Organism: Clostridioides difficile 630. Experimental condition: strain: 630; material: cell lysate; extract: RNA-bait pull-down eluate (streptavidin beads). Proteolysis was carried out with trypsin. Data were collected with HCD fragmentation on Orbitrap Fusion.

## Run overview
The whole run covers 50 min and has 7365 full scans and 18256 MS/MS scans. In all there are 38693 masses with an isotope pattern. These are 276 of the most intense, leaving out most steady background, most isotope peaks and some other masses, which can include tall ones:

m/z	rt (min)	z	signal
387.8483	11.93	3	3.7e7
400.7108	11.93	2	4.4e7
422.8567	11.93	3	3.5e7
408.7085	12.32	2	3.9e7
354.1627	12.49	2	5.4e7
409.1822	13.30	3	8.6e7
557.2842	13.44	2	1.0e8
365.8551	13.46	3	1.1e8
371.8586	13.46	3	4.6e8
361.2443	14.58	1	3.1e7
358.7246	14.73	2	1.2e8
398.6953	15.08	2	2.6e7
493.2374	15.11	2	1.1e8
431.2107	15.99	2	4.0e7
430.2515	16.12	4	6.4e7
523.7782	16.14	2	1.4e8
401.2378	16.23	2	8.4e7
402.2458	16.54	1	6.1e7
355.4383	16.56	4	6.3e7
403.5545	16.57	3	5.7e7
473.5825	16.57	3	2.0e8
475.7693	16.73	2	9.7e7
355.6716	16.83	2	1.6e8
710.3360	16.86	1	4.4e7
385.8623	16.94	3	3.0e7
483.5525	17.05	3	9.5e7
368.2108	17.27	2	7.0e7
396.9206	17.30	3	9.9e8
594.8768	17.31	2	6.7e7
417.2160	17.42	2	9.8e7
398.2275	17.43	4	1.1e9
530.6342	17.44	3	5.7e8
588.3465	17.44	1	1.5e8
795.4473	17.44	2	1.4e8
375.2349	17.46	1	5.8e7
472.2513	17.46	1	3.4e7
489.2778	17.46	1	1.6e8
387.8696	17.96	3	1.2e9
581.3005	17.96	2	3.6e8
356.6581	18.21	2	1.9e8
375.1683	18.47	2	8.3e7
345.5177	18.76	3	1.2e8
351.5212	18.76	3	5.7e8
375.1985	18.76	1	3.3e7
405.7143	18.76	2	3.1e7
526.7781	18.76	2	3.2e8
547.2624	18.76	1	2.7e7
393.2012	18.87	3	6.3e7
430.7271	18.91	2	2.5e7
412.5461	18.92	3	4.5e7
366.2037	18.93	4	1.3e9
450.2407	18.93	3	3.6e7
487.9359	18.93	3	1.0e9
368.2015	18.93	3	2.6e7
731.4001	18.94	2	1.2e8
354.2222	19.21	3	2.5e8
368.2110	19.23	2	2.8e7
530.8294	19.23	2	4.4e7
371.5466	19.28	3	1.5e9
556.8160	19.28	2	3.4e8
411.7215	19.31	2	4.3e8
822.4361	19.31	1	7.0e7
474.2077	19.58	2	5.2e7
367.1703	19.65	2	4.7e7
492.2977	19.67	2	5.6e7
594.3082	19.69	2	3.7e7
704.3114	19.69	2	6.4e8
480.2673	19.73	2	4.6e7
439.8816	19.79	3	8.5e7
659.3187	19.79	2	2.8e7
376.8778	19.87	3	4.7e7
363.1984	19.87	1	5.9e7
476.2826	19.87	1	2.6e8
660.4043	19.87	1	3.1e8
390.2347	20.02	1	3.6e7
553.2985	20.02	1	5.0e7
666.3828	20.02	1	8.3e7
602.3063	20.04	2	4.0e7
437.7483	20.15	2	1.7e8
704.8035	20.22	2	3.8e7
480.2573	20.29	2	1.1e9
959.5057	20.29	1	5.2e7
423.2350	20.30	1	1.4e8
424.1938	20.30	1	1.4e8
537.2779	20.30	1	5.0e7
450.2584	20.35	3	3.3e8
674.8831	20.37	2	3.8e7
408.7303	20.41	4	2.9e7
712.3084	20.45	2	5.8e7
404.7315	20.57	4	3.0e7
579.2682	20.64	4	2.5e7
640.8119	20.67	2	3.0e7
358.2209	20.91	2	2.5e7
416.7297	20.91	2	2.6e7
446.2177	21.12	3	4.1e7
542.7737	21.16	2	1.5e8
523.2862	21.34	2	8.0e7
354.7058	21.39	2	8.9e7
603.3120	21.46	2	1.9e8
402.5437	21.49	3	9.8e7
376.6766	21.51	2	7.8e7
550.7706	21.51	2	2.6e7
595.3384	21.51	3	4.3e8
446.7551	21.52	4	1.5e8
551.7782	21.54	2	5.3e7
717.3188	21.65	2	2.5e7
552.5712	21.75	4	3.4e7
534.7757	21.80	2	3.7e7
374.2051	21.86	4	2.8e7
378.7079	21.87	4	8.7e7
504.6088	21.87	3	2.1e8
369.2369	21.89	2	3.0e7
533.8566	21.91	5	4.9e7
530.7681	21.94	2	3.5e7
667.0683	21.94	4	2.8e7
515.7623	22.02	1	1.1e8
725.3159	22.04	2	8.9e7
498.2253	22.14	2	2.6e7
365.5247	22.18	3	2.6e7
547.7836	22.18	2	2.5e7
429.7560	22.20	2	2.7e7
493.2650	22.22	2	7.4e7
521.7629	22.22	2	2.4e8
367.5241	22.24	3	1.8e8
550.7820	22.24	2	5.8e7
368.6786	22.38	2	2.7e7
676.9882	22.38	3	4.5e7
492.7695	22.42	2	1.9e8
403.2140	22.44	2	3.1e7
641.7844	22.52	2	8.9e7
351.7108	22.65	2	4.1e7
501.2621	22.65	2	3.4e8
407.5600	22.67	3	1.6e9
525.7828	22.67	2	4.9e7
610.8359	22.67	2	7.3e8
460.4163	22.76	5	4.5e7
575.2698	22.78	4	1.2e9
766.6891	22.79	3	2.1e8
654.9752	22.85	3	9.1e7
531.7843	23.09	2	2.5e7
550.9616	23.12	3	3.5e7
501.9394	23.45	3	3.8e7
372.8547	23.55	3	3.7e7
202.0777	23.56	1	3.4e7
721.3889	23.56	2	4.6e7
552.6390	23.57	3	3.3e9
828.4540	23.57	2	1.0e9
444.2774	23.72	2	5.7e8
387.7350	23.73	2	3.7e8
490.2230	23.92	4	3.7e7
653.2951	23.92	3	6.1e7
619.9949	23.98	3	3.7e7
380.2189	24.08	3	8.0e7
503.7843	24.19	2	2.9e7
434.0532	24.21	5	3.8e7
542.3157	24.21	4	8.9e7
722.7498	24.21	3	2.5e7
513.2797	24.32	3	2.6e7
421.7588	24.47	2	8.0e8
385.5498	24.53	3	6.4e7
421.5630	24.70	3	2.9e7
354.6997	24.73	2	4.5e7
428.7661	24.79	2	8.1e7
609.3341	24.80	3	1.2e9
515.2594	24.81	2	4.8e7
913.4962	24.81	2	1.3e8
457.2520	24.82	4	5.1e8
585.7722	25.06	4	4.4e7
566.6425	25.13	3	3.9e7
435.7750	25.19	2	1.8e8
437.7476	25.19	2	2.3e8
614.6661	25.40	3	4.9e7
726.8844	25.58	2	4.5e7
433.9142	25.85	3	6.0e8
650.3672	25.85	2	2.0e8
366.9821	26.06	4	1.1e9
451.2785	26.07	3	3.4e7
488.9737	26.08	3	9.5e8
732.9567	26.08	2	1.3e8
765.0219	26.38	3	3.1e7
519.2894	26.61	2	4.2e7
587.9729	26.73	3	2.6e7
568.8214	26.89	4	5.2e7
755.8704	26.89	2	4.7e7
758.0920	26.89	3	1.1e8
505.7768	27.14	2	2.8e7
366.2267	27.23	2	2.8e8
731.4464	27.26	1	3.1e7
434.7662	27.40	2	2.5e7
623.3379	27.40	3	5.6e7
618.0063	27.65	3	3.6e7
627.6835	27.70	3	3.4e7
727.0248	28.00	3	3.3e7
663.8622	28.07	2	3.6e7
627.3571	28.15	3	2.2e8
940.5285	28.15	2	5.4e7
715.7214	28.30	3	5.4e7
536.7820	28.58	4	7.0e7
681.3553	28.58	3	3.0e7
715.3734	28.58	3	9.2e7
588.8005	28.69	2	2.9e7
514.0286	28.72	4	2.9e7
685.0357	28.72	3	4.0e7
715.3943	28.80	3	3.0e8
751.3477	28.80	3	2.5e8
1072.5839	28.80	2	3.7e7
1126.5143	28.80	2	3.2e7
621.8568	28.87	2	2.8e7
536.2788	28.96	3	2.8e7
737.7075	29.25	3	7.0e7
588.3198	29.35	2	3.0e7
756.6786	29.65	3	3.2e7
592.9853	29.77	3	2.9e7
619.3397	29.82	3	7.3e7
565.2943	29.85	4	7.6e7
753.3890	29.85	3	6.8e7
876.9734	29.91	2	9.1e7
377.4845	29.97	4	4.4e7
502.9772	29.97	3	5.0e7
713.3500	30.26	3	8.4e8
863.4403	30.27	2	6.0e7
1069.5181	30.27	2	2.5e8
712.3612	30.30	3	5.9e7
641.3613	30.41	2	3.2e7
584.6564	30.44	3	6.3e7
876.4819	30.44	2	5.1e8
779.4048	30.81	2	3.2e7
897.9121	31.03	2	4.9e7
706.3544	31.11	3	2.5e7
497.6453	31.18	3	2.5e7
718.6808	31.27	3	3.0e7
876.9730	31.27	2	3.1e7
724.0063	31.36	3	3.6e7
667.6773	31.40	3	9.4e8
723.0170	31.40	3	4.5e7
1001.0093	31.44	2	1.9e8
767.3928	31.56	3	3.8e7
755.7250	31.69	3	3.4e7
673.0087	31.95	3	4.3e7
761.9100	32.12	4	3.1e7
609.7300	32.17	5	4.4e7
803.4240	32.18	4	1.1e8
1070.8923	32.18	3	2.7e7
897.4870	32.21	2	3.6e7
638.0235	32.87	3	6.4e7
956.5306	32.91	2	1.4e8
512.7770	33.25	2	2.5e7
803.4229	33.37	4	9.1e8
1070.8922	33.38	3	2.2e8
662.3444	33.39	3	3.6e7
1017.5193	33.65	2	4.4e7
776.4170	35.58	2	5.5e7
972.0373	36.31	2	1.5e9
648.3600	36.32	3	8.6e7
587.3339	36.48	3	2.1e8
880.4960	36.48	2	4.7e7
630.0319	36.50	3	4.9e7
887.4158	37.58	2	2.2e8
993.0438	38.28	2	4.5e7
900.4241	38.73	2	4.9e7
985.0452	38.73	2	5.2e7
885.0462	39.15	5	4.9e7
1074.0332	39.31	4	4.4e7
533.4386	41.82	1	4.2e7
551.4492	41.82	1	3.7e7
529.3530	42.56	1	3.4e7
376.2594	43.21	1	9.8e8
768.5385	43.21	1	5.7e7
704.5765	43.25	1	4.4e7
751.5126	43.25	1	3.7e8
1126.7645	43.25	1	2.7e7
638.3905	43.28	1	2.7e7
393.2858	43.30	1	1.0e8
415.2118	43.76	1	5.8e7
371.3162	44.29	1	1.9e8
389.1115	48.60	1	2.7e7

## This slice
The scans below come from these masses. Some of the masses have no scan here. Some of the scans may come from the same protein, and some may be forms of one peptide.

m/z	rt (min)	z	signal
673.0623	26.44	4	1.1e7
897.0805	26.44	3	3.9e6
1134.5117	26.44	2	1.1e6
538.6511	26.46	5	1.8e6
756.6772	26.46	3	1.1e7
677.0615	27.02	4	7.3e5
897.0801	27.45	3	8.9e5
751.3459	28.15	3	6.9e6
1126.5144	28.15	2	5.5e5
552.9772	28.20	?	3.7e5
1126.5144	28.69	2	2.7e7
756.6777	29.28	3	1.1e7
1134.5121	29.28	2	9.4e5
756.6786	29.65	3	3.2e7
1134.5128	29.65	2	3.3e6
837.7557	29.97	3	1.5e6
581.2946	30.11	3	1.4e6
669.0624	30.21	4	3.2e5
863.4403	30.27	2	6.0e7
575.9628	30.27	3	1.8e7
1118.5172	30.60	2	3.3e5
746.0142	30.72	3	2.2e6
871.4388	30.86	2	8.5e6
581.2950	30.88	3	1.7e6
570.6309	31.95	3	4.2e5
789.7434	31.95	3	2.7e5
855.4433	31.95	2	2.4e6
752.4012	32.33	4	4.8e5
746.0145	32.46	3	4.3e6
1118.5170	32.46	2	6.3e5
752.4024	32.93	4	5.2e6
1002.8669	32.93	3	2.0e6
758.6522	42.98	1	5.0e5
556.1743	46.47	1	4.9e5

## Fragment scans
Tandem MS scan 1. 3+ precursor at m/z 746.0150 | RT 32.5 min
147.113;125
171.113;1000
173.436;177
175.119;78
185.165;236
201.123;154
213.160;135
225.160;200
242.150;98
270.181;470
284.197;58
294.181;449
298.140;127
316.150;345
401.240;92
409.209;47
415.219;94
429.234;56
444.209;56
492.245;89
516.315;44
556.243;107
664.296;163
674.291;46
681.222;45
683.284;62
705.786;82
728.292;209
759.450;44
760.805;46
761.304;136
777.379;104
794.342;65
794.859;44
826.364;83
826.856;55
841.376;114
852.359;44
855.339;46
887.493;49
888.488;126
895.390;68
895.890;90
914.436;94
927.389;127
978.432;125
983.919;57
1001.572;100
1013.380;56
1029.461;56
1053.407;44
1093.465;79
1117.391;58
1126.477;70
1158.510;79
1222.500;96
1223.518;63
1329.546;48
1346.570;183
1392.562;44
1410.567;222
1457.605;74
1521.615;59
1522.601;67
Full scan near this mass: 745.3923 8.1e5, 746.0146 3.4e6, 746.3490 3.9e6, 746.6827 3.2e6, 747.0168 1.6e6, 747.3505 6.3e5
Peptide call: VAVLSDIQGMEDHLGDM(+15.99)DFK (secure, 99%)
Interpreted peaks: 147.113 y1, 171.113 b2, 185.165 internal VL-CO, 201.123 internal LS, 213.160 internal VL, 242.150 internal IQ, 270.181 b3, 284.197 internal AVL, 294.181 y2, 298.140 internal LSD-H2O, 316.150 internal LSD, 409.209 y3, 415.219 internal VLSD, 429.234 internal LSDI, 444.209 internal SDIQ, 492.245 y4-CH4SO, 556.243 y4, 664.296 y6-CH4SO, 705.786 y12++, 728.292 y6, 760.805 y13-H2O++, 761.304 y13-NH3++, 777.379 y7-CH4SO, 826.364 y14++, 841.376 y7, 895.390 y16-CH4SO++, 895.890 y16-CH4SO++ isotope, 914.436 y8-CH4SO, 927.389 y16++, 978.432 y8, 1029.461 y9-CH4SO, 1093.465 y9, 1158.510 y10-CH4SO, 1222.500 y10, 1346.570 y12-CH4SO, 1392.562 y12-H2O, 1410.567 y12

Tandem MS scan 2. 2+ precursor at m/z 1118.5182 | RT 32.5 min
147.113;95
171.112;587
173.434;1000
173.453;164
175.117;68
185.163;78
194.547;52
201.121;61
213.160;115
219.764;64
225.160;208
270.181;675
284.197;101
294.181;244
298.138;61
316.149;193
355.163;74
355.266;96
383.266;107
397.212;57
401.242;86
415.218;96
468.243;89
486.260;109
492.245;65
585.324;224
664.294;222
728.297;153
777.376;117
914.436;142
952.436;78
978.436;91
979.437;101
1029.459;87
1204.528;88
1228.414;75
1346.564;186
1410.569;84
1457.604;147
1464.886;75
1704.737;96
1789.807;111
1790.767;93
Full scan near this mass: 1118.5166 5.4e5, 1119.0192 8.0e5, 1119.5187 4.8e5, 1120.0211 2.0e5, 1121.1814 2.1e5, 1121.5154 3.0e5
The same neutral mass as scan 1, at another charge and at about the same time. Recurring here: scan 1's b2, b3, y1, y2, y6, y8 and y12.
Peptide call: VAVLSDIQGMEDHLGDM(+15.99)DFK (probable, 90%)
Interpreted peaks: 147.113 y1, 171.112 b2, 270.181 b3, 284.197 internal AVL, 294.181 y2, 298.138 internal LSD-H2O, 316.149 internal LSD, 383.266 b4, 415.218 internal VLSD, 492.245 y4-CH4SO, 585.324 b6, 664.294 y6-CH4SO, 728.297 y6, 777.376 y7-CH4SO, 914.436 y8-CH4SO, 978.436 y8, 979.437 y8 isotope, 1029.459 y9-CH4SO, 1346.564 y12-CH4SO, 1410.569 y12

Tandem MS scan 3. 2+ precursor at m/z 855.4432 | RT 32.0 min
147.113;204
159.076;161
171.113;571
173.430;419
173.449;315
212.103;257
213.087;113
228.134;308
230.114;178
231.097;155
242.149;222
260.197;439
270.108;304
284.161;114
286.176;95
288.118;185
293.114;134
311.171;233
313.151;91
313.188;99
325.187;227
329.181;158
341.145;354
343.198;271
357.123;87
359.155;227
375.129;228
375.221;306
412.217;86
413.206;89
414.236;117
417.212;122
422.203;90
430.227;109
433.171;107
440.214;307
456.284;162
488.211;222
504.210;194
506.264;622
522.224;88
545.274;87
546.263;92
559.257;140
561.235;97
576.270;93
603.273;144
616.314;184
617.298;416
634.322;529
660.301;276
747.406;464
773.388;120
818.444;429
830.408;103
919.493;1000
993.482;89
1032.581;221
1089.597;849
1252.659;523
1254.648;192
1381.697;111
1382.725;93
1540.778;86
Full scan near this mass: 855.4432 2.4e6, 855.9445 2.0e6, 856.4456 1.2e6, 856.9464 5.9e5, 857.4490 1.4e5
Peptide call: VAGTEYGITAIQMDIK (secure, 99%)
Interpreted peaks: 147.113 y1, 159.076 internal GT, 171.113 b2, 212.103 internal AGT-H2O, 213.087 internal TE-H2O, 228.134 b3, 230.114 internal AGT, 231.097 internal TE, 242.149 internal IQ, 260.197 y2, 270.108 internal GTE-H2O, 286.176 internal ITA, 288.118 internal GTE, 293.114 internal EY, 311.171 b4-H2O, 313.188 internal AIQ, 329.181 b4, 343.198 internal GITA, 359.155 internal AGTE, 375.221 y3, 414.236 internal TAIQ, 440.214 b5-H2O, 506.264 y4, 603.273 b6-H2O, 616.314 y5-H2O, 617.298 y5-NH3, 634.322 y5, 660.301 b7-H2O, 747.406 y6, 773.388 b8-H2O, 818.444 y7, 919.493 y8, 1032.581 y9, 1089.597 y10, 1252.659 y11, 1381.697 y12

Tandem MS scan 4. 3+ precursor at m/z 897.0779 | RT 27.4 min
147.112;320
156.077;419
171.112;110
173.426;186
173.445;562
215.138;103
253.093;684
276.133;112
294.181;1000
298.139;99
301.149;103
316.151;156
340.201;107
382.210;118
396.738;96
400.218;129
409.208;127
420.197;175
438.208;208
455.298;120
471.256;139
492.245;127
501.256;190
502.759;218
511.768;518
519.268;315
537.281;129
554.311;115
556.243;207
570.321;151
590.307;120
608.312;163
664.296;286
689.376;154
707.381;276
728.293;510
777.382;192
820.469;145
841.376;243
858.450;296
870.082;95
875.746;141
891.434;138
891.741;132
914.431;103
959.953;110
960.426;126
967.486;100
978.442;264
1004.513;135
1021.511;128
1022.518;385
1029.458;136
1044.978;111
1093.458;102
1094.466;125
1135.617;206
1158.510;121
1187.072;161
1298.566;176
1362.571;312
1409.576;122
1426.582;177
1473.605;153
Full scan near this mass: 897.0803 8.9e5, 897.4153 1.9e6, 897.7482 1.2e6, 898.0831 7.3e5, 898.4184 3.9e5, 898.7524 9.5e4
Relative to scan 1, the neutral mass is about 453.19 Da heavier. The peaks in common include scan 1's y1, y2, y3, y4, y6, y7, y8 and y9.
Peptide call: HDGKVAVLSDIQGM(+15.99)EDHLGDM(+15.99)DFK (secure, 99%)
Interpreted peaks: 147.112 y1, 171.112 internal VA, 253.093 b2, 294.181 y2, 298.139 internal LSD-H2O, 301.149 internal DGK, 316.151 internal LSD, 400.218 internal DGKV, 409.208 y3, 420.197 b4-H2O, 438.208 b4, 492.245 y4-CH4SO, 502.759 b10-H2O++, 511.768 b10++, 519.268 b5-H2O, 537.281 b5, 556.243 y4, 590.307 b6-H2O, 608.312 b6, 664.296 y6-CH4SO, 689.376 b7-H2O, 707.381 b7, 728.293 y6, 777.382 y7-CH4SO, 820.469 b8, 841.376 y7, 875.746 prec-CH4SO+++, 914.431 y8-CH4SO, 960.426 y8-H2O, 978.442 y8, 1004.513 b10-H2O, 1022.518 b10, 1029.458 y9-CH4SO, 1093.458 y9, 1094.466 y9 isotope, 1135.617 b11, 1158.510 y10-CH4SO, 1362.571 y12-CH4SO, 1426.582 y12

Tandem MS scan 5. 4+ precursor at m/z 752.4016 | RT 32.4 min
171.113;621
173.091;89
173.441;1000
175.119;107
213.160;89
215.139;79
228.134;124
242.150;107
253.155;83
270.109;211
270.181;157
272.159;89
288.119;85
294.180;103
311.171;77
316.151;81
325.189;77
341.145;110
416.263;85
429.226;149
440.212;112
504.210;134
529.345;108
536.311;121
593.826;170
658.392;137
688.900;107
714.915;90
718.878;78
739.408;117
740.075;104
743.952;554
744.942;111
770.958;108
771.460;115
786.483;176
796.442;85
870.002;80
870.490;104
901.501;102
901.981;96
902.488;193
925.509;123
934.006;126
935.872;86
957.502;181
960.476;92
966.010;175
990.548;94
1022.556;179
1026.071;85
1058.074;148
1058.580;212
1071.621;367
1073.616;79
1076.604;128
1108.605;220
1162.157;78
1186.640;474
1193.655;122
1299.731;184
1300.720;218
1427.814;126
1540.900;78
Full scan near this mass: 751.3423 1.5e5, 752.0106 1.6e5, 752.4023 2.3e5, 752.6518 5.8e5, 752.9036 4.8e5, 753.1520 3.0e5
Peptide call: VAGTEYGITAIQM(+15.99)DIKIDGIDKEILQR (secure, 99%)
Interpreted peaks: 171.113 b2, 173.091 internal TA, 175.119 y1, 215.139 internal IT, 228.134 b3, 242.150 internal IQ, 270.109 internal GTE-H2O, 272.159 internal GIT, 288.119 internal GTE, 311.171 b4-H2O, 416.263 y3, 440.212 b5-H2O, 504.210 internal IQM(+15.99)D, 529.345 y4, 536.311 y9++, 593.826 y10++, 658.392 y5, 739.408 y19+++, 770.958 y13++, 771.460 y13++ isotope, 786.483 y6, 901.501 y7, 901.981 y15++, 902.488 y15++ isotope, 957.502 y16-NH3++, 966.010 y16++, 1022.556 y17++, 1058.074 y18++, 1058.580 y18++ isotope, 1071.621 y9, 1076.604 y19-CH4SO++, 1108.605 y19++, 1186.640 y10, 1193.655 y21++, 1299.731 y11, 1427.814 y12, 1540.900 y13

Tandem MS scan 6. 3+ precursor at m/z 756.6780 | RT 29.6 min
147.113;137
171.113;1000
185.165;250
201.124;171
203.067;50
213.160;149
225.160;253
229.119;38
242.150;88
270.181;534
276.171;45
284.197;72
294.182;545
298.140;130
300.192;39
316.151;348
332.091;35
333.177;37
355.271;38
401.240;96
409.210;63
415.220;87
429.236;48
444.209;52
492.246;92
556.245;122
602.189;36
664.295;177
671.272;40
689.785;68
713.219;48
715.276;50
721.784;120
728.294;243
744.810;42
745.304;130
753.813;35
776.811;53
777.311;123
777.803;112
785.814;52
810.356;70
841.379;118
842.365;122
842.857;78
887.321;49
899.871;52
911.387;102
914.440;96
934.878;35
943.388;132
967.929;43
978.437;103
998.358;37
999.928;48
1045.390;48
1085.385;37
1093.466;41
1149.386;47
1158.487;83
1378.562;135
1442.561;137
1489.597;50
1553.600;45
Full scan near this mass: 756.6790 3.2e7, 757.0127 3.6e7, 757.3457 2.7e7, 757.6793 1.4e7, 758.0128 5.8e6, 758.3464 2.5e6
Relative to scan 1, this peptide measures about 31.99 Da heavier. Recurring here: that scan's y1, y2, y3, y4, y6, y7, y8 and y9. Shifted by that mass, divided by the ion's charge: that scan's y12 to 1442.561, y12++ to 721.784, y16++ to 943.388.
Peptide call: VAVLSDIQGM(+31.99)EDHLGDM(+15.99)DFK (probable, 85%)
Interpreted peaks: 147.113 y1, 171.113 b2, 185.165 internal VL-CO, 201.124 internal LS, 203.067 internal SD, 213.160 internal VL, 229.119 internal DI, 242.150 internal IQ, 270.181 b3, 276.171 y2-H2O, 284.197 internal AVL, 294.182 y2, 298.140 internal LSD-H2O, 300.192 internal VLS, 316.151 internal LSD, 409.210 y3, 415.220 internal VLSD, 429.236 internal LSDI, 444.209 internal SDIQ, 492.246 y4-CH4SO, 556.245 y4, 664.295 y6-CH4SO, 671.272 y5, 689.785 y12-CH4SO++, 721.784 y12++, 728.294 y6, 753.813 y13-CH4SO++, 776.811 y13-H2O++, 785.814 y13++, 841.379 y7, 899.871 y15++, 911.387 y16-CH4SO++, 914.440 y8-CH4SO, 934.878 y16-NH3++, 943.388 y16++, 967.929 y17-CH4SO++, 978.437 y8, 999.928 y17++, 1093.466 y9, 1378.562 y12-CH4SO, 1442.561 y12, 1553.600 y13-NH3

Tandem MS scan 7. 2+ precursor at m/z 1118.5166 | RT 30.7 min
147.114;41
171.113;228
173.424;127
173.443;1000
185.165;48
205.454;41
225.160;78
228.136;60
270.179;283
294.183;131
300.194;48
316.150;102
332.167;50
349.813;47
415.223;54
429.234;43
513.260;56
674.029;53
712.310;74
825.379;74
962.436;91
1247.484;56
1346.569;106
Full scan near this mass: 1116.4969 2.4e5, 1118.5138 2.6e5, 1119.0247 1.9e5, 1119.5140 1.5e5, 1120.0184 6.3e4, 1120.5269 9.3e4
The same precursor as scan 2, but 2 min earlier. A modification may sit on another residue here, which would move the fragments between the two sites. Recurring here: that scan's b2, b3, y1 and y2.
Peptide call: VAVLSDIQGM(+15.99)EDHLGDMDFK (probable, 90%)
Interpreted peaks: 147.114 y1, 171.113 b2, 270.179 b3, 294.183 y2, 316.150 internal LSD, 429.234 internal LSDI, 712.310 y6, 825.379 y7, 962.436 y8, 1346.569 y12-CH4SO

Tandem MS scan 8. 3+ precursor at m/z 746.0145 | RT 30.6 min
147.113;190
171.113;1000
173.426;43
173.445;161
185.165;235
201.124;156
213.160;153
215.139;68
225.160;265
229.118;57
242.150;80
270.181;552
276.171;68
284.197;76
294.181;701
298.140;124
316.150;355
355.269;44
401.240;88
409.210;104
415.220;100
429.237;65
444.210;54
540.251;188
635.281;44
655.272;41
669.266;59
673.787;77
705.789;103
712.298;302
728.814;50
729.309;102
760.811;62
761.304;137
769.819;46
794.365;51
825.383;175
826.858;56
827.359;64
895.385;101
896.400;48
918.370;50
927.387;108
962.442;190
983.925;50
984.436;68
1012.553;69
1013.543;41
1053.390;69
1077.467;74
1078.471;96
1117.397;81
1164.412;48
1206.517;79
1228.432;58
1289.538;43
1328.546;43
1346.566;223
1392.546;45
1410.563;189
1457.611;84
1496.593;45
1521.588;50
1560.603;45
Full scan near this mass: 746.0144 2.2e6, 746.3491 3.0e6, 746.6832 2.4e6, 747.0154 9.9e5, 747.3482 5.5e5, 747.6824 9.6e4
Same neutral mass as scan 2, in a different charge state, but 2 min earlier. A modification may sit on another residue here, which would move the fragments between the two sites. Shared peaks include scan 2's b2, b3, y1, y2 and y12.
Peptide call: VAVLSDIQGM(+15.99)EDHLGDMDFK (secure, 99%)
Interpreted peaks: 147.113 y1, 171.113 b2, 185.165 internal VL-CO, 201.124 internal LS, 213.160 internal VL, 229.118 internal DI, 242.150 internal IQ, 270.181 b3, 276.171 y2-H2O, 284.197 internal AVL, 294.181 y2, 298.140 internal LSD-H2O, 316.150 internal LSD, 409.210 y3, 415.220 internal VLSD, 429.237 internal LSDI, 444.210 internal SDIQ, 540.251 y4, 655.272 y5, 673.787 y12-CH4SO++, 705.789 y12++, 712.298 y6, 760.811 y13-H2O++, 761.304 y13-NH3++, 769.819 y13++, 825.383 y7, 895.385 y16-CH4SO++, 927.387 y16++, 962.442 y8, 983.925 y17++, 1077.467 y9, 1078.471 y9 isotope, 1206.517 y10, 1346.566 y12-CH4SO, 1392.546 y12-H2O, 1410.563 y12, 1521.588 y13-NH3

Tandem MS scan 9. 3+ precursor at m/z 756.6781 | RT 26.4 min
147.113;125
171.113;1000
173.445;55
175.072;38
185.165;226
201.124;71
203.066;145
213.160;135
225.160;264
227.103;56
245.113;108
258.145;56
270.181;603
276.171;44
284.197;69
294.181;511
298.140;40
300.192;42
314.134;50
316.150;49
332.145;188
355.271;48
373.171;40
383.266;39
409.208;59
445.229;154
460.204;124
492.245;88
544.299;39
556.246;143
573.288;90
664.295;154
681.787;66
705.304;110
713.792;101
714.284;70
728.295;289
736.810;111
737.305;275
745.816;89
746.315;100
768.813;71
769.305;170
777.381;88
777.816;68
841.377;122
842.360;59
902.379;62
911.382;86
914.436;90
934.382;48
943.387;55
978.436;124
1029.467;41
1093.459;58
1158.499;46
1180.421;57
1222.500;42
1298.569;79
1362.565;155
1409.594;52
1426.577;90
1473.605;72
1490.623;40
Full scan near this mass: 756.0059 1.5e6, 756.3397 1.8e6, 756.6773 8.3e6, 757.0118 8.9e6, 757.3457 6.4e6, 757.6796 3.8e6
Same precursor as scan 6, but 3 min earlier. The peaks in common include scan 6's y2, y3, y4, y6, y7, y8, y9 and y16++.
Peptide call: VAVLSDIQGM(+31.99)EDHLGDM(+15.99)DFK (probable, 85%)
Interpreted peaks: 147.113 y1, 171.113 b2, 175.072 internal SD-CO, 185.165 internal VL-CO, 201.124 internal LS, 203.066 internal SD, 213.160 internal VL, 270.181 b3, 276.171 y2-H2O, 284.197 internal AVL, 294.181 y2, 298.140 internal LSD-H2O, 300.192 internal VLS, 316.150 internal LSD, 355.271 a4, 383.266 b4, 409.208 y3, 492.245 y4-CH4SO, 556.246 y4, 664.295 y6-CH4SO, 728.295 y6, 777.381 y7-CH4SO, 841.377 y7, 842.360 y14++, 911.382 y16-CH4SO++, 914.436 y8-CH4SO, 934.382 y16-H2O++, 943.387 y16++, 978.436 y8, 1029.467 y9-CH4SO, 1093.459 y9, 1222.500 y10

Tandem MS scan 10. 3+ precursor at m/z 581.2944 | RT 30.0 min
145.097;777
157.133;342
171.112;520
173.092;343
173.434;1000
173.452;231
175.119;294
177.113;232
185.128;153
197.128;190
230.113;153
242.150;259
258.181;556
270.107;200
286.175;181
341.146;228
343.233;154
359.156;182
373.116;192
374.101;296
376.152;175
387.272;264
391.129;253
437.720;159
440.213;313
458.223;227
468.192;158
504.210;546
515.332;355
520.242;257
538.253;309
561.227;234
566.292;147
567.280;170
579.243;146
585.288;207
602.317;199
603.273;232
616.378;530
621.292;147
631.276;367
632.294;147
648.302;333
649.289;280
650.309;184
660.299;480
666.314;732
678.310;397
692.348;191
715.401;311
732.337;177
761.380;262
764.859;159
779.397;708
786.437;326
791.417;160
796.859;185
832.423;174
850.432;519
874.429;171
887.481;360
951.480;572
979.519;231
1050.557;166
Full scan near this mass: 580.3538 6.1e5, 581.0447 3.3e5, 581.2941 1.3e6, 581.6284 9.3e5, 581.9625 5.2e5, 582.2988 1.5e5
Compared with scan 3, this peptide measures about 31.99 Da heavier. Recurring here: scan 3's b2. Moved by the same mass: scan 3's y4 to 538.253, y5 to 666.314, y6 to 779.397, y7 to 850.432, y8 to 951.480.
Peptide call: VAGTEYGITAIQM(+31.99)DIK (favoured, 80%)
Interpreted peaks: 171.112 b2, 230.113 internal AGT, 286.175 internal ITA, 359.156 internal AGTE, 440.213 b5-H2O, 458.223 b5, 520.242 y4-H2O, 538.253 y4, 603.273 b6-H2O, 621.292 b6, 648.302 y5-H2O, 649.289 y5-NH3, 650.309 a7, 660.299 b7-H2O, 666.314 y5, 678.310 b7, 761.380 y6-H2O, 779.397 y6, 832.423 y7-H2O, 850.432 y7, 874.429 b9-H2O, 951.480 y8

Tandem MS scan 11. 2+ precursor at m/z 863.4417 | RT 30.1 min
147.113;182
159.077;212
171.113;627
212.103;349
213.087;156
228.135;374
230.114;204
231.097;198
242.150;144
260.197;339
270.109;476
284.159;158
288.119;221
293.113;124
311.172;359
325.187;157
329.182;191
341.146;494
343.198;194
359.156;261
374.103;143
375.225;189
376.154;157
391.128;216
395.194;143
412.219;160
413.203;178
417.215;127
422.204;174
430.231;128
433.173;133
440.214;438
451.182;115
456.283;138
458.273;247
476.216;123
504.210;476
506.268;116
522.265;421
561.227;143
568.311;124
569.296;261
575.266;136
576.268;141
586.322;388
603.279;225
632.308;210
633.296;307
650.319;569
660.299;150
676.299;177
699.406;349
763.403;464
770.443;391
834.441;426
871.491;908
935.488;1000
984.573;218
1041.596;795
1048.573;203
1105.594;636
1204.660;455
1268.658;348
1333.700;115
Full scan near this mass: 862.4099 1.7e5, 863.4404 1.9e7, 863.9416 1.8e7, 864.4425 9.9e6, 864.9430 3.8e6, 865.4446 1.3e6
Compared with scan 3, the neutral mass is about 16.00 Da heavier. Recurring here: that scan's b2, b3, b4, y1, y2 and y3. Shifted by that mass: scan 3's y4 to 522.265, y5 to 650.319, y6 to 763.403, y7 to 834.441, y8 to 935.488.
Peptide call: VAGTEYGITAIQM(+15.99)DIK (secure, 99%)
Interpreted peaks: 147.113 y1, 159.077 internal GT, 171.113 b2, 212.103 internal AGT-H2O, 213.087 internal TE-H2O, 228.135 b3, 230.114 internal AGT, 231.097 internal TE, 242.150 internal IQ, 260.197 y2, 270.109 internal GTE-H2O, 288.119 internal GTE, 293.113 internal EY, 311.172 b4-H2O, 329.182 b4, 343.198 internal GITA, 359.156 internal AGTE, 375.225 y3, 376.154 internal M(+15.99)DI, 391.128 internal QM(+15.99)D, 440.214 b5-H2O, 451.182 internal GTEY, 504.210 internal IQM(+15.99)D, 522.265 y4, 586.322 y5-CH4SO, 603.279 b6-H2O, 632.308 y5-H2O, 633.296 y5-NH3, 650.319 y5, 660.299 b7-H2O, 699.406 y6-CH4SO, 763.403 y6, 770.443 y7-CH4SO, 834.441 y7, 871.491 y8-CH4SO, 935.488 y8, 984.573 y9-CH4SO, 1041.596 y10-CH4SO, 1048.573 y9, 1105.594 y10, 1204.660 y11-CH4SO, 1268.658 y11, 1333.700 y12-CH4SO

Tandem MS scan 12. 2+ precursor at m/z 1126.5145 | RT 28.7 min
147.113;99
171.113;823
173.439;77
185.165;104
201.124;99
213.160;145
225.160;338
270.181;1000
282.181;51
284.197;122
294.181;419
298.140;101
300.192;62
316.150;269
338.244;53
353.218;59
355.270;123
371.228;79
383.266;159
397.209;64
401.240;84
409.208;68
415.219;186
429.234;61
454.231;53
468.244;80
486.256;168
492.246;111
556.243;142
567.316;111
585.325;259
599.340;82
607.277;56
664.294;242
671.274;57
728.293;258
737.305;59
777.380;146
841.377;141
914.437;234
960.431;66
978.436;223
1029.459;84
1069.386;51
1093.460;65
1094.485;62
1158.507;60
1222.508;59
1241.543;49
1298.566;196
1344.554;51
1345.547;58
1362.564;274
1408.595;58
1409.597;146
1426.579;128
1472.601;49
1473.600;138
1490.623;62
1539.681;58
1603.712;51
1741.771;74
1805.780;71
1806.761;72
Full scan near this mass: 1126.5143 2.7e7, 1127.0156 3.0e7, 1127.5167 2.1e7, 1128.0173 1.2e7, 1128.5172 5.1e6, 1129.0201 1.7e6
Compared with scan 1, the neutral mass is about 15.99 Da heavier. The peaks in common include scan 1's y2, y3, y4, y6, y7, y8, y9 and y10.
Peptide call: VAVLSDIQGM(+15.99)EDHLGDM(+15.99)DFK (secure, 99%)
Interpreted peaks: 147.113 y1, 171.113 b2, 185.165 internal VL-CO, 201.124 internal LS, 213.160 internal VL, 270.181 b3, 282.181 internal VLS-H2O, 284.197 internal AVL, 294.181 y2, 298.140 internal LSD-H2O, 300.192 internal VLS, 316.150 internal LSD, 355.270 a4, 371.228 internal AVLS, 383.266 b4, 409.208 y3, 415.219 internal VLSD, 429.234 internal LSDI, 492.246 y4-CH4SO, 556.243 y4, 567.316 b6-H2O, 585.325 b6, 607.277 y5-CH4SO, 664.294 y6-CH4SO, 671.274 y5, 728.293 y6, 777.380 y7-CH4SO, 841.377 y7, 914.437 y8-CH4SO, 960.431 y8-H2O, 978.436 y8, 1029.459 y9-CH4SO, 1093.460 y9, 1158.507 y10-CH4SO, 1222.508 y10, 1362.564 y12-CH4SO, 1490.623 y13-CH4SO, 1603.712 y14-CH4SO

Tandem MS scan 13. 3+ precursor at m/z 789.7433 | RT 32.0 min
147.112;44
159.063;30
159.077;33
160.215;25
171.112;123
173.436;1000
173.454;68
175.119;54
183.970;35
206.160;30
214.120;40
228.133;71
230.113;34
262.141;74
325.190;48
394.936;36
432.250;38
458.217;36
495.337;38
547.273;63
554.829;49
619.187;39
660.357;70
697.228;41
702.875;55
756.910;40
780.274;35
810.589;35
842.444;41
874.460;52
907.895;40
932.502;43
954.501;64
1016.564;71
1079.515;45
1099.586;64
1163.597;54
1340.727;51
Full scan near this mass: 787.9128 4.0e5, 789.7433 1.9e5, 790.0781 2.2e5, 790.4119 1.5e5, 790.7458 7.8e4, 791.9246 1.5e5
Compared with scan 5, this peptide measures about 639.37 Da lighter. Shared peaks include that scan's b2 and b3. Moved by the same mass, divided by the ion's charge: that scan's y6 to 147.112 (y1 here), y9 to 432.250 (y4 here), y10 to 547.273 (y5 here), y11 to 660.357 (y6 here), y17++ to 702.875 (y12++ here).
Peptide call: VAGTEYGITAIQM(+15.99)DIKIDGIDK (secure, 99%)
Interpreted peaks: 147.112 y1, 171.112 b2, 228.133 b3, 230.113 internal AGT, 262.141 y2, 432.250 y4, 458.217 b5, 547.273 y5, 660.357 y6, 702.875 y12++, 1016.564 y9, 1163.597 y10

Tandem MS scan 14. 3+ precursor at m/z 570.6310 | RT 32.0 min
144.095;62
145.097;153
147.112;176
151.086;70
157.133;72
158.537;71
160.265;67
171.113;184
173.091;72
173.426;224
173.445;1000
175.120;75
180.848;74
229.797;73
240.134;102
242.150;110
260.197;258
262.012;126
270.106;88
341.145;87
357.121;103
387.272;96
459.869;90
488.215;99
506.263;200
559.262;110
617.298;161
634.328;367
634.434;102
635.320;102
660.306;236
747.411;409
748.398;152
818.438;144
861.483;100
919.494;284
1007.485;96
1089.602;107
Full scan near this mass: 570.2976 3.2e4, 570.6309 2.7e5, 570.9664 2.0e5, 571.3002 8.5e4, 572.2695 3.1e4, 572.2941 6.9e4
The same neutral mass as scan 3, at another charge and at about the same time. The peaks in common include that scan's y1, y2, y4, y5, y6, y7, y8 and y10.
Peptide call: VAGTEYGITAIQMDIK (secure, 99%)
Interpreted peaks: 145.097 internal TA-CO, 147.112 y1, 171.113 b2, 173.091 internal TA, 242.150 internal IQ, 260.197 y2, 488.215 internal IQMD, 506.263 y4, 617.298 y5-NH3, 634.328 y5, 660.306 b7-H2O, 747.411 y6, 818.438 y7, 919.494 y8, 1089.602 y10

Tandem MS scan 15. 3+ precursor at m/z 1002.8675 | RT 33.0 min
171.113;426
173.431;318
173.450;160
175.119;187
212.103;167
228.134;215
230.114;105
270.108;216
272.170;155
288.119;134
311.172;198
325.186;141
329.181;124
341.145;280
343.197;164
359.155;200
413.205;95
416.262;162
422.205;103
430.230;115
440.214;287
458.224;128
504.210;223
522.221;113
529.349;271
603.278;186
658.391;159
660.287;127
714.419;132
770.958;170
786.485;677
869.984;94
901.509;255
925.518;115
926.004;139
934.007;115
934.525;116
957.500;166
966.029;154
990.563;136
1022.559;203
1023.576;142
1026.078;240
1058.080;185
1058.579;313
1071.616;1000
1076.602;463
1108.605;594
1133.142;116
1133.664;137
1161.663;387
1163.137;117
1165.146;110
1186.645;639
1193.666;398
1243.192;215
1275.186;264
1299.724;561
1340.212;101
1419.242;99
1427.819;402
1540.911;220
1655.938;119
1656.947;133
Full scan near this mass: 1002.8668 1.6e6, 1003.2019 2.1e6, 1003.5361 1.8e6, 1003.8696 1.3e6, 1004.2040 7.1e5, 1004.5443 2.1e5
Same neutral mass as scan 5, in a different charge state. The peaks in common include that scan's y12, y13, y13++, y16++, y17++, y18++, y19++ and y21++.
Peptide call: VAGTEYGITAIQM(+15.99)DIKIDGIDKEILQR (secure, 99%)
Interpreted peaks: 171.113 b2, 175.119 y1, 212.103 internal AGT-H2O, 228.134 b3, 230.114 internal AGT, 270.108 internal GTE-H2O, 288.119 internal GTE, 311.172 b4-H2O, 329.181 b4, 343.197 internal GITA, 359.155 internal AGTE, 416.262 y3, 430.230 a5, 440.214 b5-H2O, 458.224 b5, 504.210 internal IQM(+15.99)D, 529.349 y4, 603.278 b6-H2O, 658.391 y5, 714.419 y12++, 770.958 y13++, 786.485 y6, 901.509 y7, 957.500 y16-NH3++, 966.029 y16++, 990.563 y17-CH4SO++, 1022.559 y17++, 1026.078 y18-CH4SO++, 1058.080 y18++, 1058.579 y18++ isotope, 1071.616 y9, 1076.602 y19-CH4SO++, 1108.605 y19++, 1133.142 y20-CH4SO++, 1161.663 y21-CH4SO++, 1165.146 y20++, 1186.645 y10, 1193.666 y21++, 1243.192 y22-CH4SO++, 1275.186 y22++, 1299.724 y11, 1427.819 y12, 1540.911 y13, 1655.938 y14, 1656.947 y14 isotope

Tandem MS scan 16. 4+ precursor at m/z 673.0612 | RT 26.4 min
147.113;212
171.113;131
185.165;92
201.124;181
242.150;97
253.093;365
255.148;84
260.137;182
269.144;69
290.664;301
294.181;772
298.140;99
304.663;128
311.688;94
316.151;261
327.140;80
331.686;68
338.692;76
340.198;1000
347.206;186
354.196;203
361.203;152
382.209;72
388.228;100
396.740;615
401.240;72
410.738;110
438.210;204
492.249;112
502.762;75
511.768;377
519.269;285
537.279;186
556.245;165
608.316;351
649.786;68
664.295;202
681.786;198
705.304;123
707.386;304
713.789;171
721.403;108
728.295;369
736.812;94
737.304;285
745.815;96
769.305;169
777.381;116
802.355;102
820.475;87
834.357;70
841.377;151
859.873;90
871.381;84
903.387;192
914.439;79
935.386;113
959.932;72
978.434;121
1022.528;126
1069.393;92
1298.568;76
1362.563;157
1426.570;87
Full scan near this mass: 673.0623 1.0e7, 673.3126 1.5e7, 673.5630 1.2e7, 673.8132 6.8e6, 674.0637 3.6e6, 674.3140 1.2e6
Same neutral mass as scan 4, at another charge. Recurring here: scan 4's b10++, y1, y2, y4, y6, y7, y8 and y12.
Peptide call: HDGKVAVLSDIQGM(+15.99)EDHLGDM(+15.99)DFK (secure, 99%)
Interpreted peaks: 147.113 y1, 171.113 internal VA, 201.124 internal LS, 242.150 internal IQ, 253.093 b2, 260.137 b5-H2O++, 269.144 b5++, 294.181 y2, 298.140 internal LSD-H2O, 304.663 b6++, 316.151 internal LSD, 354.196 b7++, 410.738 b8++, 438.210 b4, 492.249 y4-CH4SO, 502.762 b10-H2O++, 511.768 b10++, 519.269 b5-H2O, 537.279 b5, 556.245 y4, 608.316 b6, 664.295 y6-CH4SO, 681.786 y12-CH4SO++, 707.386 b7, 713.789 y12++, 728.295 y6, 769.305 y13-NH3++, 777.381 y7-CH4SO, 802.355 y14-CH4SO++, 820.475 b8, 834.357 y14++, 841.377 y7, 903.387 y16-CH4SO++, 914.439 y8-CH4SO, 935.386 y16++, 978.434 y8, 1022.528 b10, 1362.563 y12-CH4SO, 1426.570 y12

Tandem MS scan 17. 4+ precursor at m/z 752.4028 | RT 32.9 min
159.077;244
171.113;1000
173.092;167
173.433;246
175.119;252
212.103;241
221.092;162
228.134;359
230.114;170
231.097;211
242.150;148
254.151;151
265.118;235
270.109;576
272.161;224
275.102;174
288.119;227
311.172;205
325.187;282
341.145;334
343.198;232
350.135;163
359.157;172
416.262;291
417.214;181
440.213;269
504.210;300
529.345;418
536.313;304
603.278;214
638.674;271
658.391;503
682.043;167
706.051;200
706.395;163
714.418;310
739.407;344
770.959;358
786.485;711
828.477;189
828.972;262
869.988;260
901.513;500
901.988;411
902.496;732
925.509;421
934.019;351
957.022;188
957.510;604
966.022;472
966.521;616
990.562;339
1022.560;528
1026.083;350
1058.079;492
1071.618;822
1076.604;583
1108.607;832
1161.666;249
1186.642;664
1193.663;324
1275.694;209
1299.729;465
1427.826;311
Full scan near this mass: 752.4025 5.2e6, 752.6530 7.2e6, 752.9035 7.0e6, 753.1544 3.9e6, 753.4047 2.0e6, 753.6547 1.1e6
Same neutral mass as scan 15, in a different charge state and at about the same time. Shared peaks include scan 15's y12, y12++, y13++, y16++, y17++, y18++, y19++ and y21++.
Peptide call: VAGTEYGITAIQM(+15.99)DIKIDGIDKEILQR (secure, 99%)
Interpreted peaks: 159.077 internal GT, 171.113 b2, 173.092 internal TA, 175.119 y1, 212.103 internal AGT-H2O, 221.092 internal YG, 228.134 b3, 230.114 internal AGT, 231.097 internal TE, 242.150 internal IQ, 254.151 internal GIT-H2O, 270.109 internal GTE-H2O, 272.161 internal GIT, 288.119 internal GTE, 311.172 b4-H2O, 343.198 internal GITA, 350.135 internal EYG, 359.157 internal AGTE, 416.262 y3, 440.213 b5-H2O, 504.210 internal IQM(+15.99)D, 529.345 y4, 536.313 y9++, 603.278 b6-H2O, 658.391 y5, 682.043 y17+++, 714.418 y12++, 739.407 y19+++, 770.959 y13++, 786.485 y6, 828.477 y14++, 828.972 y14++ isotope, 869.988 y15-CH4SO++, 901.513 y7, 901.988 y15++, 902.496 y15++ isotope, 934.019 y16-CH4SO++, 957.022 y16-H2O++, 957.510 y16-NH3++, 966.022 y16++, 966.521 y16++ isotope, 990.562 y17-CH4SO++, 1022.560 y17++, 1026.083 y18-CH4SO++, 1058.079 y18++, 1071.618 y9, 1076.604 y19-CH4SO++, 1108.607 y19++, 1186.642 y10, 1193.663 y21++, 1299.729 y11, 1427.826 y12

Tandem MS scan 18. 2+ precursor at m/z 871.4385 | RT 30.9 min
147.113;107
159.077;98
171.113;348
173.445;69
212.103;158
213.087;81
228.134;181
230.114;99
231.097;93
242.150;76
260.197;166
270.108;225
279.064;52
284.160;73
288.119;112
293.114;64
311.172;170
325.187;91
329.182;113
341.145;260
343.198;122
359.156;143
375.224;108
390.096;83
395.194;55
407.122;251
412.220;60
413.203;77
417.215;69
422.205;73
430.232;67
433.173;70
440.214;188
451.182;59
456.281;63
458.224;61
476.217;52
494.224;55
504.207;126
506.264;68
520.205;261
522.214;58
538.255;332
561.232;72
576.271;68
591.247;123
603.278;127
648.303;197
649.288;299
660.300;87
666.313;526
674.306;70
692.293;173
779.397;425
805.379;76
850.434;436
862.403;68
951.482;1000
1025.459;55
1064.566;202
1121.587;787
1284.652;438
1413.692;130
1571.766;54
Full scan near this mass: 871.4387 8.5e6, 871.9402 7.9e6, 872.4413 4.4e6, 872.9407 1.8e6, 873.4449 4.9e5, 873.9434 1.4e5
Compared with scan 3, the neutral mass is about 31.99 Da heavier. Recurring here: that scan's b2, b3, b4, y1, y2 and y3. Shifted by that mass: that scan's y4 to 538.255, y5 to 666.313, y6 to 779.397, y7 to 850.434, y8 to 951.482.
Peptide call: VAGTEYGITAIQM(+31.99)DIK (probable, 90%)
Interpreted peaks: 147.113 y1, 159.077 internal GT, 171.113 b2, 212.103 internal AGT-H2O, 213.087 internal TE-H2O, 228.134 b3, 230.114 internal AGT, 231.097 internal TE, 242.150 internal IQ, 260.197 y2, 270.108 internal GTE-H2O, 279.064 internal M(+31.99)D, 288.119 internal GTE, 293.114 internal EY, 311.172 b4-H2O, 329.182 b4, 343.198 internal GITA, 359.156 internal AGTE, 375.224 y3, 407.122 internal QM(+31.99)D, 430.232 a5, 440.214 b5-H2O, 451.182 internal GTEY, 458.224 b5, 476.217 internal AIQM(+31.99), 520.205 internal IQM(+31.99)D, 538.255 y4, 603.278 b6-H2O, 648.303 y5-H2O, 649.288 y5-NH3, 660.300 b7-H2O, 666.313 y5, 779.397 y6, 850.434 y7, 951.482 y8, 1064.566 y9, 1121.587 y10, 1284.652 y11, 1413.692 y12, 1571.766 y14

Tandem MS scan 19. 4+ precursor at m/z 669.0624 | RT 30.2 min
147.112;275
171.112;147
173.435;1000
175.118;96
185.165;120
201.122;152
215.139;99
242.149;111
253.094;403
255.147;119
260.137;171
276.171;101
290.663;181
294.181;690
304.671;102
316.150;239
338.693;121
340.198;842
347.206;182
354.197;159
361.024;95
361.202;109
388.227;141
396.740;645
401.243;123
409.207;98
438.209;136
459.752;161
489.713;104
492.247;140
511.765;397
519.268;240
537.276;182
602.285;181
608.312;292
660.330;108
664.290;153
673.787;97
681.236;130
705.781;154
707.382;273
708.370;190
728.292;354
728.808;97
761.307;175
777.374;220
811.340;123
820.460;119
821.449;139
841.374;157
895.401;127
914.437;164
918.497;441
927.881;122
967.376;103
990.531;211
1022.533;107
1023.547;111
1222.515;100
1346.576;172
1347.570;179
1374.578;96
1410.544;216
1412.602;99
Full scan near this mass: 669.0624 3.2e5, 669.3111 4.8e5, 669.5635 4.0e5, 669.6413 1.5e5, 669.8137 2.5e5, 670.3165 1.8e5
Relative to scan 4, the neutral mass is about 15.99 Da lighter. The peaks in common include scan 4's b8, b10, b10++, y1, y2, y3, y6 and y7.
Peptide call: HDGKVAVLSDIQGMEDHLGDM(+15.99)DFK (secure, 99%)
Interpreted peaks: 147.112 y1, 253.094 b2, 260.137 b5-H2O++, 276.171 y2-H2O, 294.181 y2, 316.150 internal LSD, 354.197 b7++, 409.207 y3, 438.209 b4, 489.713 y8++, 492.247 y4-CH4SO, 511.765 b10++, 519.268 b5-H2O, 537.276 b5, 608.312 b6, 664.290 y6-CH4SO, 673.787 y12-CH4SO++, 705.781 y12++, 707.382 b7, 728.292 y6, 761.307 y13-NH3++, 777.374 y7-CH4SO, 820.460 b8, 841.374 y7, 914.437 y8-CH4SO, 1022.533 b10, 1222.515 y10, 1410.544 y12

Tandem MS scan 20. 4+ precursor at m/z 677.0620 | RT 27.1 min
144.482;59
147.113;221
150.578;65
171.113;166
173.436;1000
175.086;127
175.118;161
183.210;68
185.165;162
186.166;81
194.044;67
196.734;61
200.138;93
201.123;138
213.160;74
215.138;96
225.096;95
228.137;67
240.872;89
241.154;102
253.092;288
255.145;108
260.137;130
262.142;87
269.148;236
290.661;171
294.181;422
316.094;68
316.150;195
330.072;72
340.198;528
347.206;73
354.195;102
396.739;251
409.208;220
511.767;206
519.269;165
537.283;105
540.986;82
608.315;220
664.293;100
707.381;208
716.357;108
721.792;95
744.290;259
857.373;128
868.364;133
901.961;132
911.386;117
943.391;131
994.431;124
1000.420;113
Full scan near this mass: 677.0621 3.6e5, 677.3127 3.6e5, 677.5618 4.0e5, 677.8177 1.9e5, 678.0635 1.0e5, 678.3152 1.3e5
Against scan 16, this peptide measures about 16.00 Da heavier. The peaks in common include that scan's b2, b5, b6, b7, b7++, b10++, y1 and y2. Shifted by that mass, divided by the ion's charge: scan 16's y6 to 744.290, y7 to 857.373, y8 to 994.431, y16++ to 943.391.
Peptide call: HDGKVAVLSDIQGM(+15.99)EDHLGDM(+31.99)DFK (probable, 85%)
Interpreted peaks: 147.113 y1, 225.096 a2, 253.092 b2, 260.137 b5-H2O++, 294.181 y2, 316.150 internal LSD, 354.195 b7++, 409.208 y3, 511.767 b10++, 519.269 b5-H2O, 537.283 b5, 608.315 b6, 707.381 b7, 744.290 y6, 857.373 y7, 911.386 y16-CH4SO++, 943.391 y16++, 994.431 y8

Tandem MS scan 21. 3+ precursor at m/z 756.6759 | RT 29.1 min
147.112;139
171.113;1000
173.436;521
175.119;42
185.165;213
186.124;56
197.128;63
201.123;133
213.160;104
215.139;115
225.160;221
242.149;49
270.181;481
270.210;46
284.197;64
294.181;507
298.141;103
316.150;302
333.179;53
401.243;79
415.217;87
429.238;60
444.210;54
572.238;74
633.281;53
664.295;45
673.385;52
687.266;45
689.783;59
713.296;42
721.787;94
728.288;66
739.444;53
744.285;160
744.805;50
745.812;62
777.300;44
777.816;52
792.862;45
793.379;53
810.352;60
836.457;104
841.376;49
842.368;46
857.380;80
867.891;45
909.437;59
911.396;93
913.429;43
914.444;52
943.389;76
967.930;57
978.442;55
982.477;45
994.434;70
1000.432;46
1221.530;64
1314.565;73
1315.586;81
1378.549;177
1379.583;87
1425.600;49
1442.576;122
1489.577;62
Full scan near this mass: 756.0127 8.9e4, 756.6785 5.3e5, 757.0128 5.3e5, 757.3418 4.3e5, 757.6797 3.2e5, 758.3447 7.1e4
Same precursor as scan 6. A modification may sit on another residue here, which would move the fragments between the two sites. Shared peaks include that scan's b2, b3, y1, y2, y12, y12++ and y16++.
Peptide call: VAVLSDIQGM(+15.99)EDHLGDM(+31.99)DFK (probable, 85%)
Interpreted peaks: 147.112 y1, 171.113 b2, 185.165 internal VL-CO, 201.123 internal LS, 213.160 internal VL, 242.149 internal IQ, 270.181 b3, 284.197 internal AVL, 294.181 y2, 298.141 internal LSD-H2O, 316.150 internal LSD, 415.217 internal VLSD, 444.210 internal SDIQ, 572.238 y4, 687.266 y5, 689.783 y12-CH4SO++, 721.787 y12++, 744.285 y6, 777.300 y13-NH3++, 810.352 y14-CH4SO++, 842.368 y14++, 857.380 y7, 943.389 y16++, 994.434 y8, 1442.576 y12

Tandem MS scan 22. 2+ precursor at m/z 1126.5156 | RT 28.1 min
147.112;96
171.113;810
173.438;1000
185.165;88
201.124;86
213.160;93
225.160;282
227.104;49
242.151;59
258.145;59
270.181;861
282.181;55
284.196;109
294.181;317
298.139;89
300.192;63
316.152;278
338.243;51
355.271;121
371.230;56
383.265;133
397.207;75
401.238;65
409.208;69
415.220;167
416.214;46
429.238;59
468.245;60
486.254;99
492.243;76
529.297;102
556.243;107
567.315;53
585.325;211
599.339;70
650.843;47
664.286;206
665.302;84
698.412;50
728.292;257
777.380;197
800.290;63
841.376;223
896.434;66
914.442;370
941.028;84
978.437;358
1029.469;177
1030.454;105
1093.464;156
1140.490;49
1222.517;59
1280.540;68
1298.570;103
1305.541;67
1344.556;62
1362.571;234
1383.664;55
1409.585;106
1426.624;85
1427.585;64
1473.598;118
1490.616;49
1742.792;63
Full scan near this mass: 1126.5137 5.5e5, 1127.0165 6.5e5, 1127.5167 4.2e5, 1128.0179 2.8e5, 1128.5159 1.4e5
Same precursor as scan 12. Shared peaks include scan 12's y1, y2, y3, y4, y6, y7, y8 and y9.
Peptide call: VAVLSDIQGM(+15.99)EDHLGDM(+15.99)DFK (secure, 99%)
Interpreted peaks: 147.112 y1, 171.113 b2, 270.181 b3, 282.181 internal VLS-H2O, 284.196 internal AVL, 294.181 y2, 298.139 internal LSD-H2O, 300.192 internal VLS, 316.152 internal LSD, 355.271 a4, 371.230 internal AVLS, 383.265 b4, 409.208 y3, 415.220 internal VLSD, 492.243 y4-CH4SO, 556.243 y4, 567.315 b6-H2O, 585.325 b6, 698.412 b7, 728.292 y6, 777.380 y7-CH4SO, 841.376 y7, 914.442 y8-CH4SO, 978.437 y8, 1029.469 y9-CH4SO, 1093.464 y9, 1305.541 y11-CH4SO, 1362.571 y12-CH4SO, 1490.616 y13-CH4SO

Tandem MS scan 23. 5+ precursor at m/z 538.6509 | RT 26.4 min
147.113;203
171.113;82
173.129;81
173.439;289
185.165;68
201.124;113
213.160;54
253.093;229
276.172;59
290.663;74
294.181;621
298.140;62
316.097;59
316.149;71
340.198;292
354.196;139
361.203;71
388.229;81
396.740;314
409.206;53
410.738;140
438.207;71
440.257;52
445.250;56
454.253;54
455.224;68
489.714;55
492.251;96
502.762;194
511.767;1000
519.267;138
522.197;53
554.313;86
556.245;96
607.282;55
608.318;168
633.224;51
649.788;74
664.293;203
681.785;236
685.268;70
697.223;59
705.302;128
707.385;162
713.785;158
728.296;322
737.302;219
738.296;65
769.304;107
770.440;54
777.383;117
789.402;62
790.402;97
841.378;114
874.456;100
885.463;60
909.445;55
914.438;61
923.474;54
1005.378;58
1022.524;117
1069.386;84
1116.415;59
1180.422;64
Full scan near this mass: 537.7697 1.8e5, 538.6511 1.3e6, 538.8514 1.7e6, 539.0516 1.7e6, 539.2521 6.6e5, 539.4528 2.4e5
Same neutral mass as scan 16, in a different charge state and at about the same time. Recurring here: that scan's b10, b10++, y1, y2, y4, y6, y7 and y12++.
Peptide call: HDGKVAVLSDIQGM(+15.99)EDHLGDM(+15.99)DFK (secure, 99%)
Interpreted peaks: 147.113 y1, 171.113 internal VA, 173.129 internal LS-CO, 185.165 internal VL-CO, 201.124 internal LS, 213.160 internal VL, 253.093 b2, 276.172 y2-H2O, 294.181 y2, 298.140 internal LSD-H2O, 316.149 internal LSD, 354.196 b7++, 409.206 y3, 410.738 b8++, 438.207 b4, 445.250 b9-H2O++, 454.253 b9++, 489.714 y8++, 502.762 b10-H2O++, 511.767 b10++, 519.267 b5-H2O, 556.245 y4, 608.318 b6, 664.293 y6-CH4SO, 681.785 y12-CH4SO++, 685.268 y11++, 707.385 b7, 713.785 y12++, 728.296 y6, 769.304 y13-NH3++, 777.383 y7-CH4SO, 841.378 y7, 914.438 y8-CH4SO, 1022.524 b10

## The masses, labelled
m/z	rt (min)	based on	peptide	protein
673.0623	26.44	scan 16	HDGKVAVLSDIQGM(+15.99)EDHLGDM(+15.99)DFK	pnp
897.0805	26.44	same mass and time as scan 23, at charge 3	HDGKVAVLSDIQGM(+15.99)EDHLGDM(+15.99)DFK	pnp
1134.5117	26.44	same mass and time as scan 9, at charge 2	VAVLSDIQGM(+31.99)EDHLGDM(+15.99)DFK	pnp
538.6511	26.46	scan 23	HDGKVAVLSDIQGM(+15.99)EDHLGDM(+15.99)DFK	pnp
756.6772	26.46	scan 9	VAVLSDIQGM(+31.99)EDHLGDM(+15.99)DFK	pnp
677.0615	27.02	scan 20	HDGKVAVLSDIQGM(+15.99)EDHLGDM(+31.99)DFK	pnp
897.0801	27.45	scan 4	HDGKVAVLSDIQGM(+15.99)EDHLGDM(+15.99)DFK	pnp
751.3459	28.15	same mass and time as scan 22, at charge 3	VAVLSDIQGM(+15.99)EDHLGDM(+15.99)DFK	pnp
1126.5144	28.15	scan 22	VAVLSDIQGM(+15.99)EDHLGDM(+15.99)DFK	pnp
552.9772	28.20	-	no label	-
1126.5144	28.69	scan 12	VAVLSDIQGM(+15.99)EDHLGDM(+15.99)DFK	pnp
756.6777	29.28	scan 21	VAVLSDIQGM(+15.99)EDHLGDM(+31.99)DFK	pnp
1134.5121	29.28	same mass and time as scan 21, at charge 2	VAVLSDIQGM(+15.99)EDHLGDM(+31.99)DFK	pnp
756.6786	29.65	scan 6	VAVLSDIQGM(+31.99)EDHLGDM(+15.99)DFK	pnp
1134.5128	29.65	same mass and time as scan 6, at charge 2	VAVLSDIQGM(+31.99)EDHLGDM(+15.99)DFK	pnp
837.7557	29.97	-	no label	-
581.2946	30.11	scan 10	VAGTEYGITAIQM(+31.99)DIK (uncertain)	pnp, if the peptide is right
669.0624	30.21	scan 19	HDGKVAVLSDIQGMEDHLGDM(+15.99)DFK	pnp
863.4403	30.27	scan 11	VAGTEYGITAIQM(+15.99)DIK	pnp
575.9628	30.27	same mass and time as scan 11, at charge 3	VAGTEYGITAIQM(+15.99)DIK	pnp
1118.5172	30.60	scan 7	VAVLSDIQGM(+15.99)EDHLGDMDFK	pnp
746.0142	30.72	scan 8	VAVLSDIQGM(+15.99)EDHLGDMDFK	pnp
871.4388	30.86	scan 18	VAGTEYGITAIQM(+31.99)DIK	pnp
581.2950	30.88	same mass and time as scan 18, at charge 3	VAGTEYGITAIQM(+31.99)DIK	pnp
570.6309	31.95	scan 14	VAGTEYGITAIQMDIK	pnp
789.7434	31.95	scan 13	VAGTEYGITAIQM(+15.99)DIKIDGIDK	pnp
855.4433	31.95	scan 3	VAGTEYGITAIQMDIK	pnp
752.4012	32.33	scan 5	VAGTEYGITAIQM(+15.99)DIKIDGIDKEILQR	pnp
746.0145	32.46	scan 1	VAVLSDIQGMEDHLGDM(+15.99)DFK	pnp
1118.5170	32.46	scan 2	VAVLSDIQGMEDHLGDM(+15.99)DFK	pnp
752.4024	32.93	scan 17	VAGTEYGITAIQM(+15.99)DIKIDGIDKEILQR	pnp
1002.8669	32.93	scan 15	VAGTEYGITAIQM(+15.99)DIKIDGIDKEILQR	pnp
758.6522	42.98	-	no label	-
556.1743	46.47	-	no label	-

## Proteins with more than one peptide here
- Scans 1, 2, 3, 4, 5, 6, 7, 8, 9, 11, 12, 13, 14, 15, 16, 17, 18, 19, 20, 21, 22 and 23: 5 peptides of Polyribonucleotide nucleotidyltransferase (pnp, Q18BI4). These scans cover residues 473-523 of its 703 residues. Scan 10 may belong here too.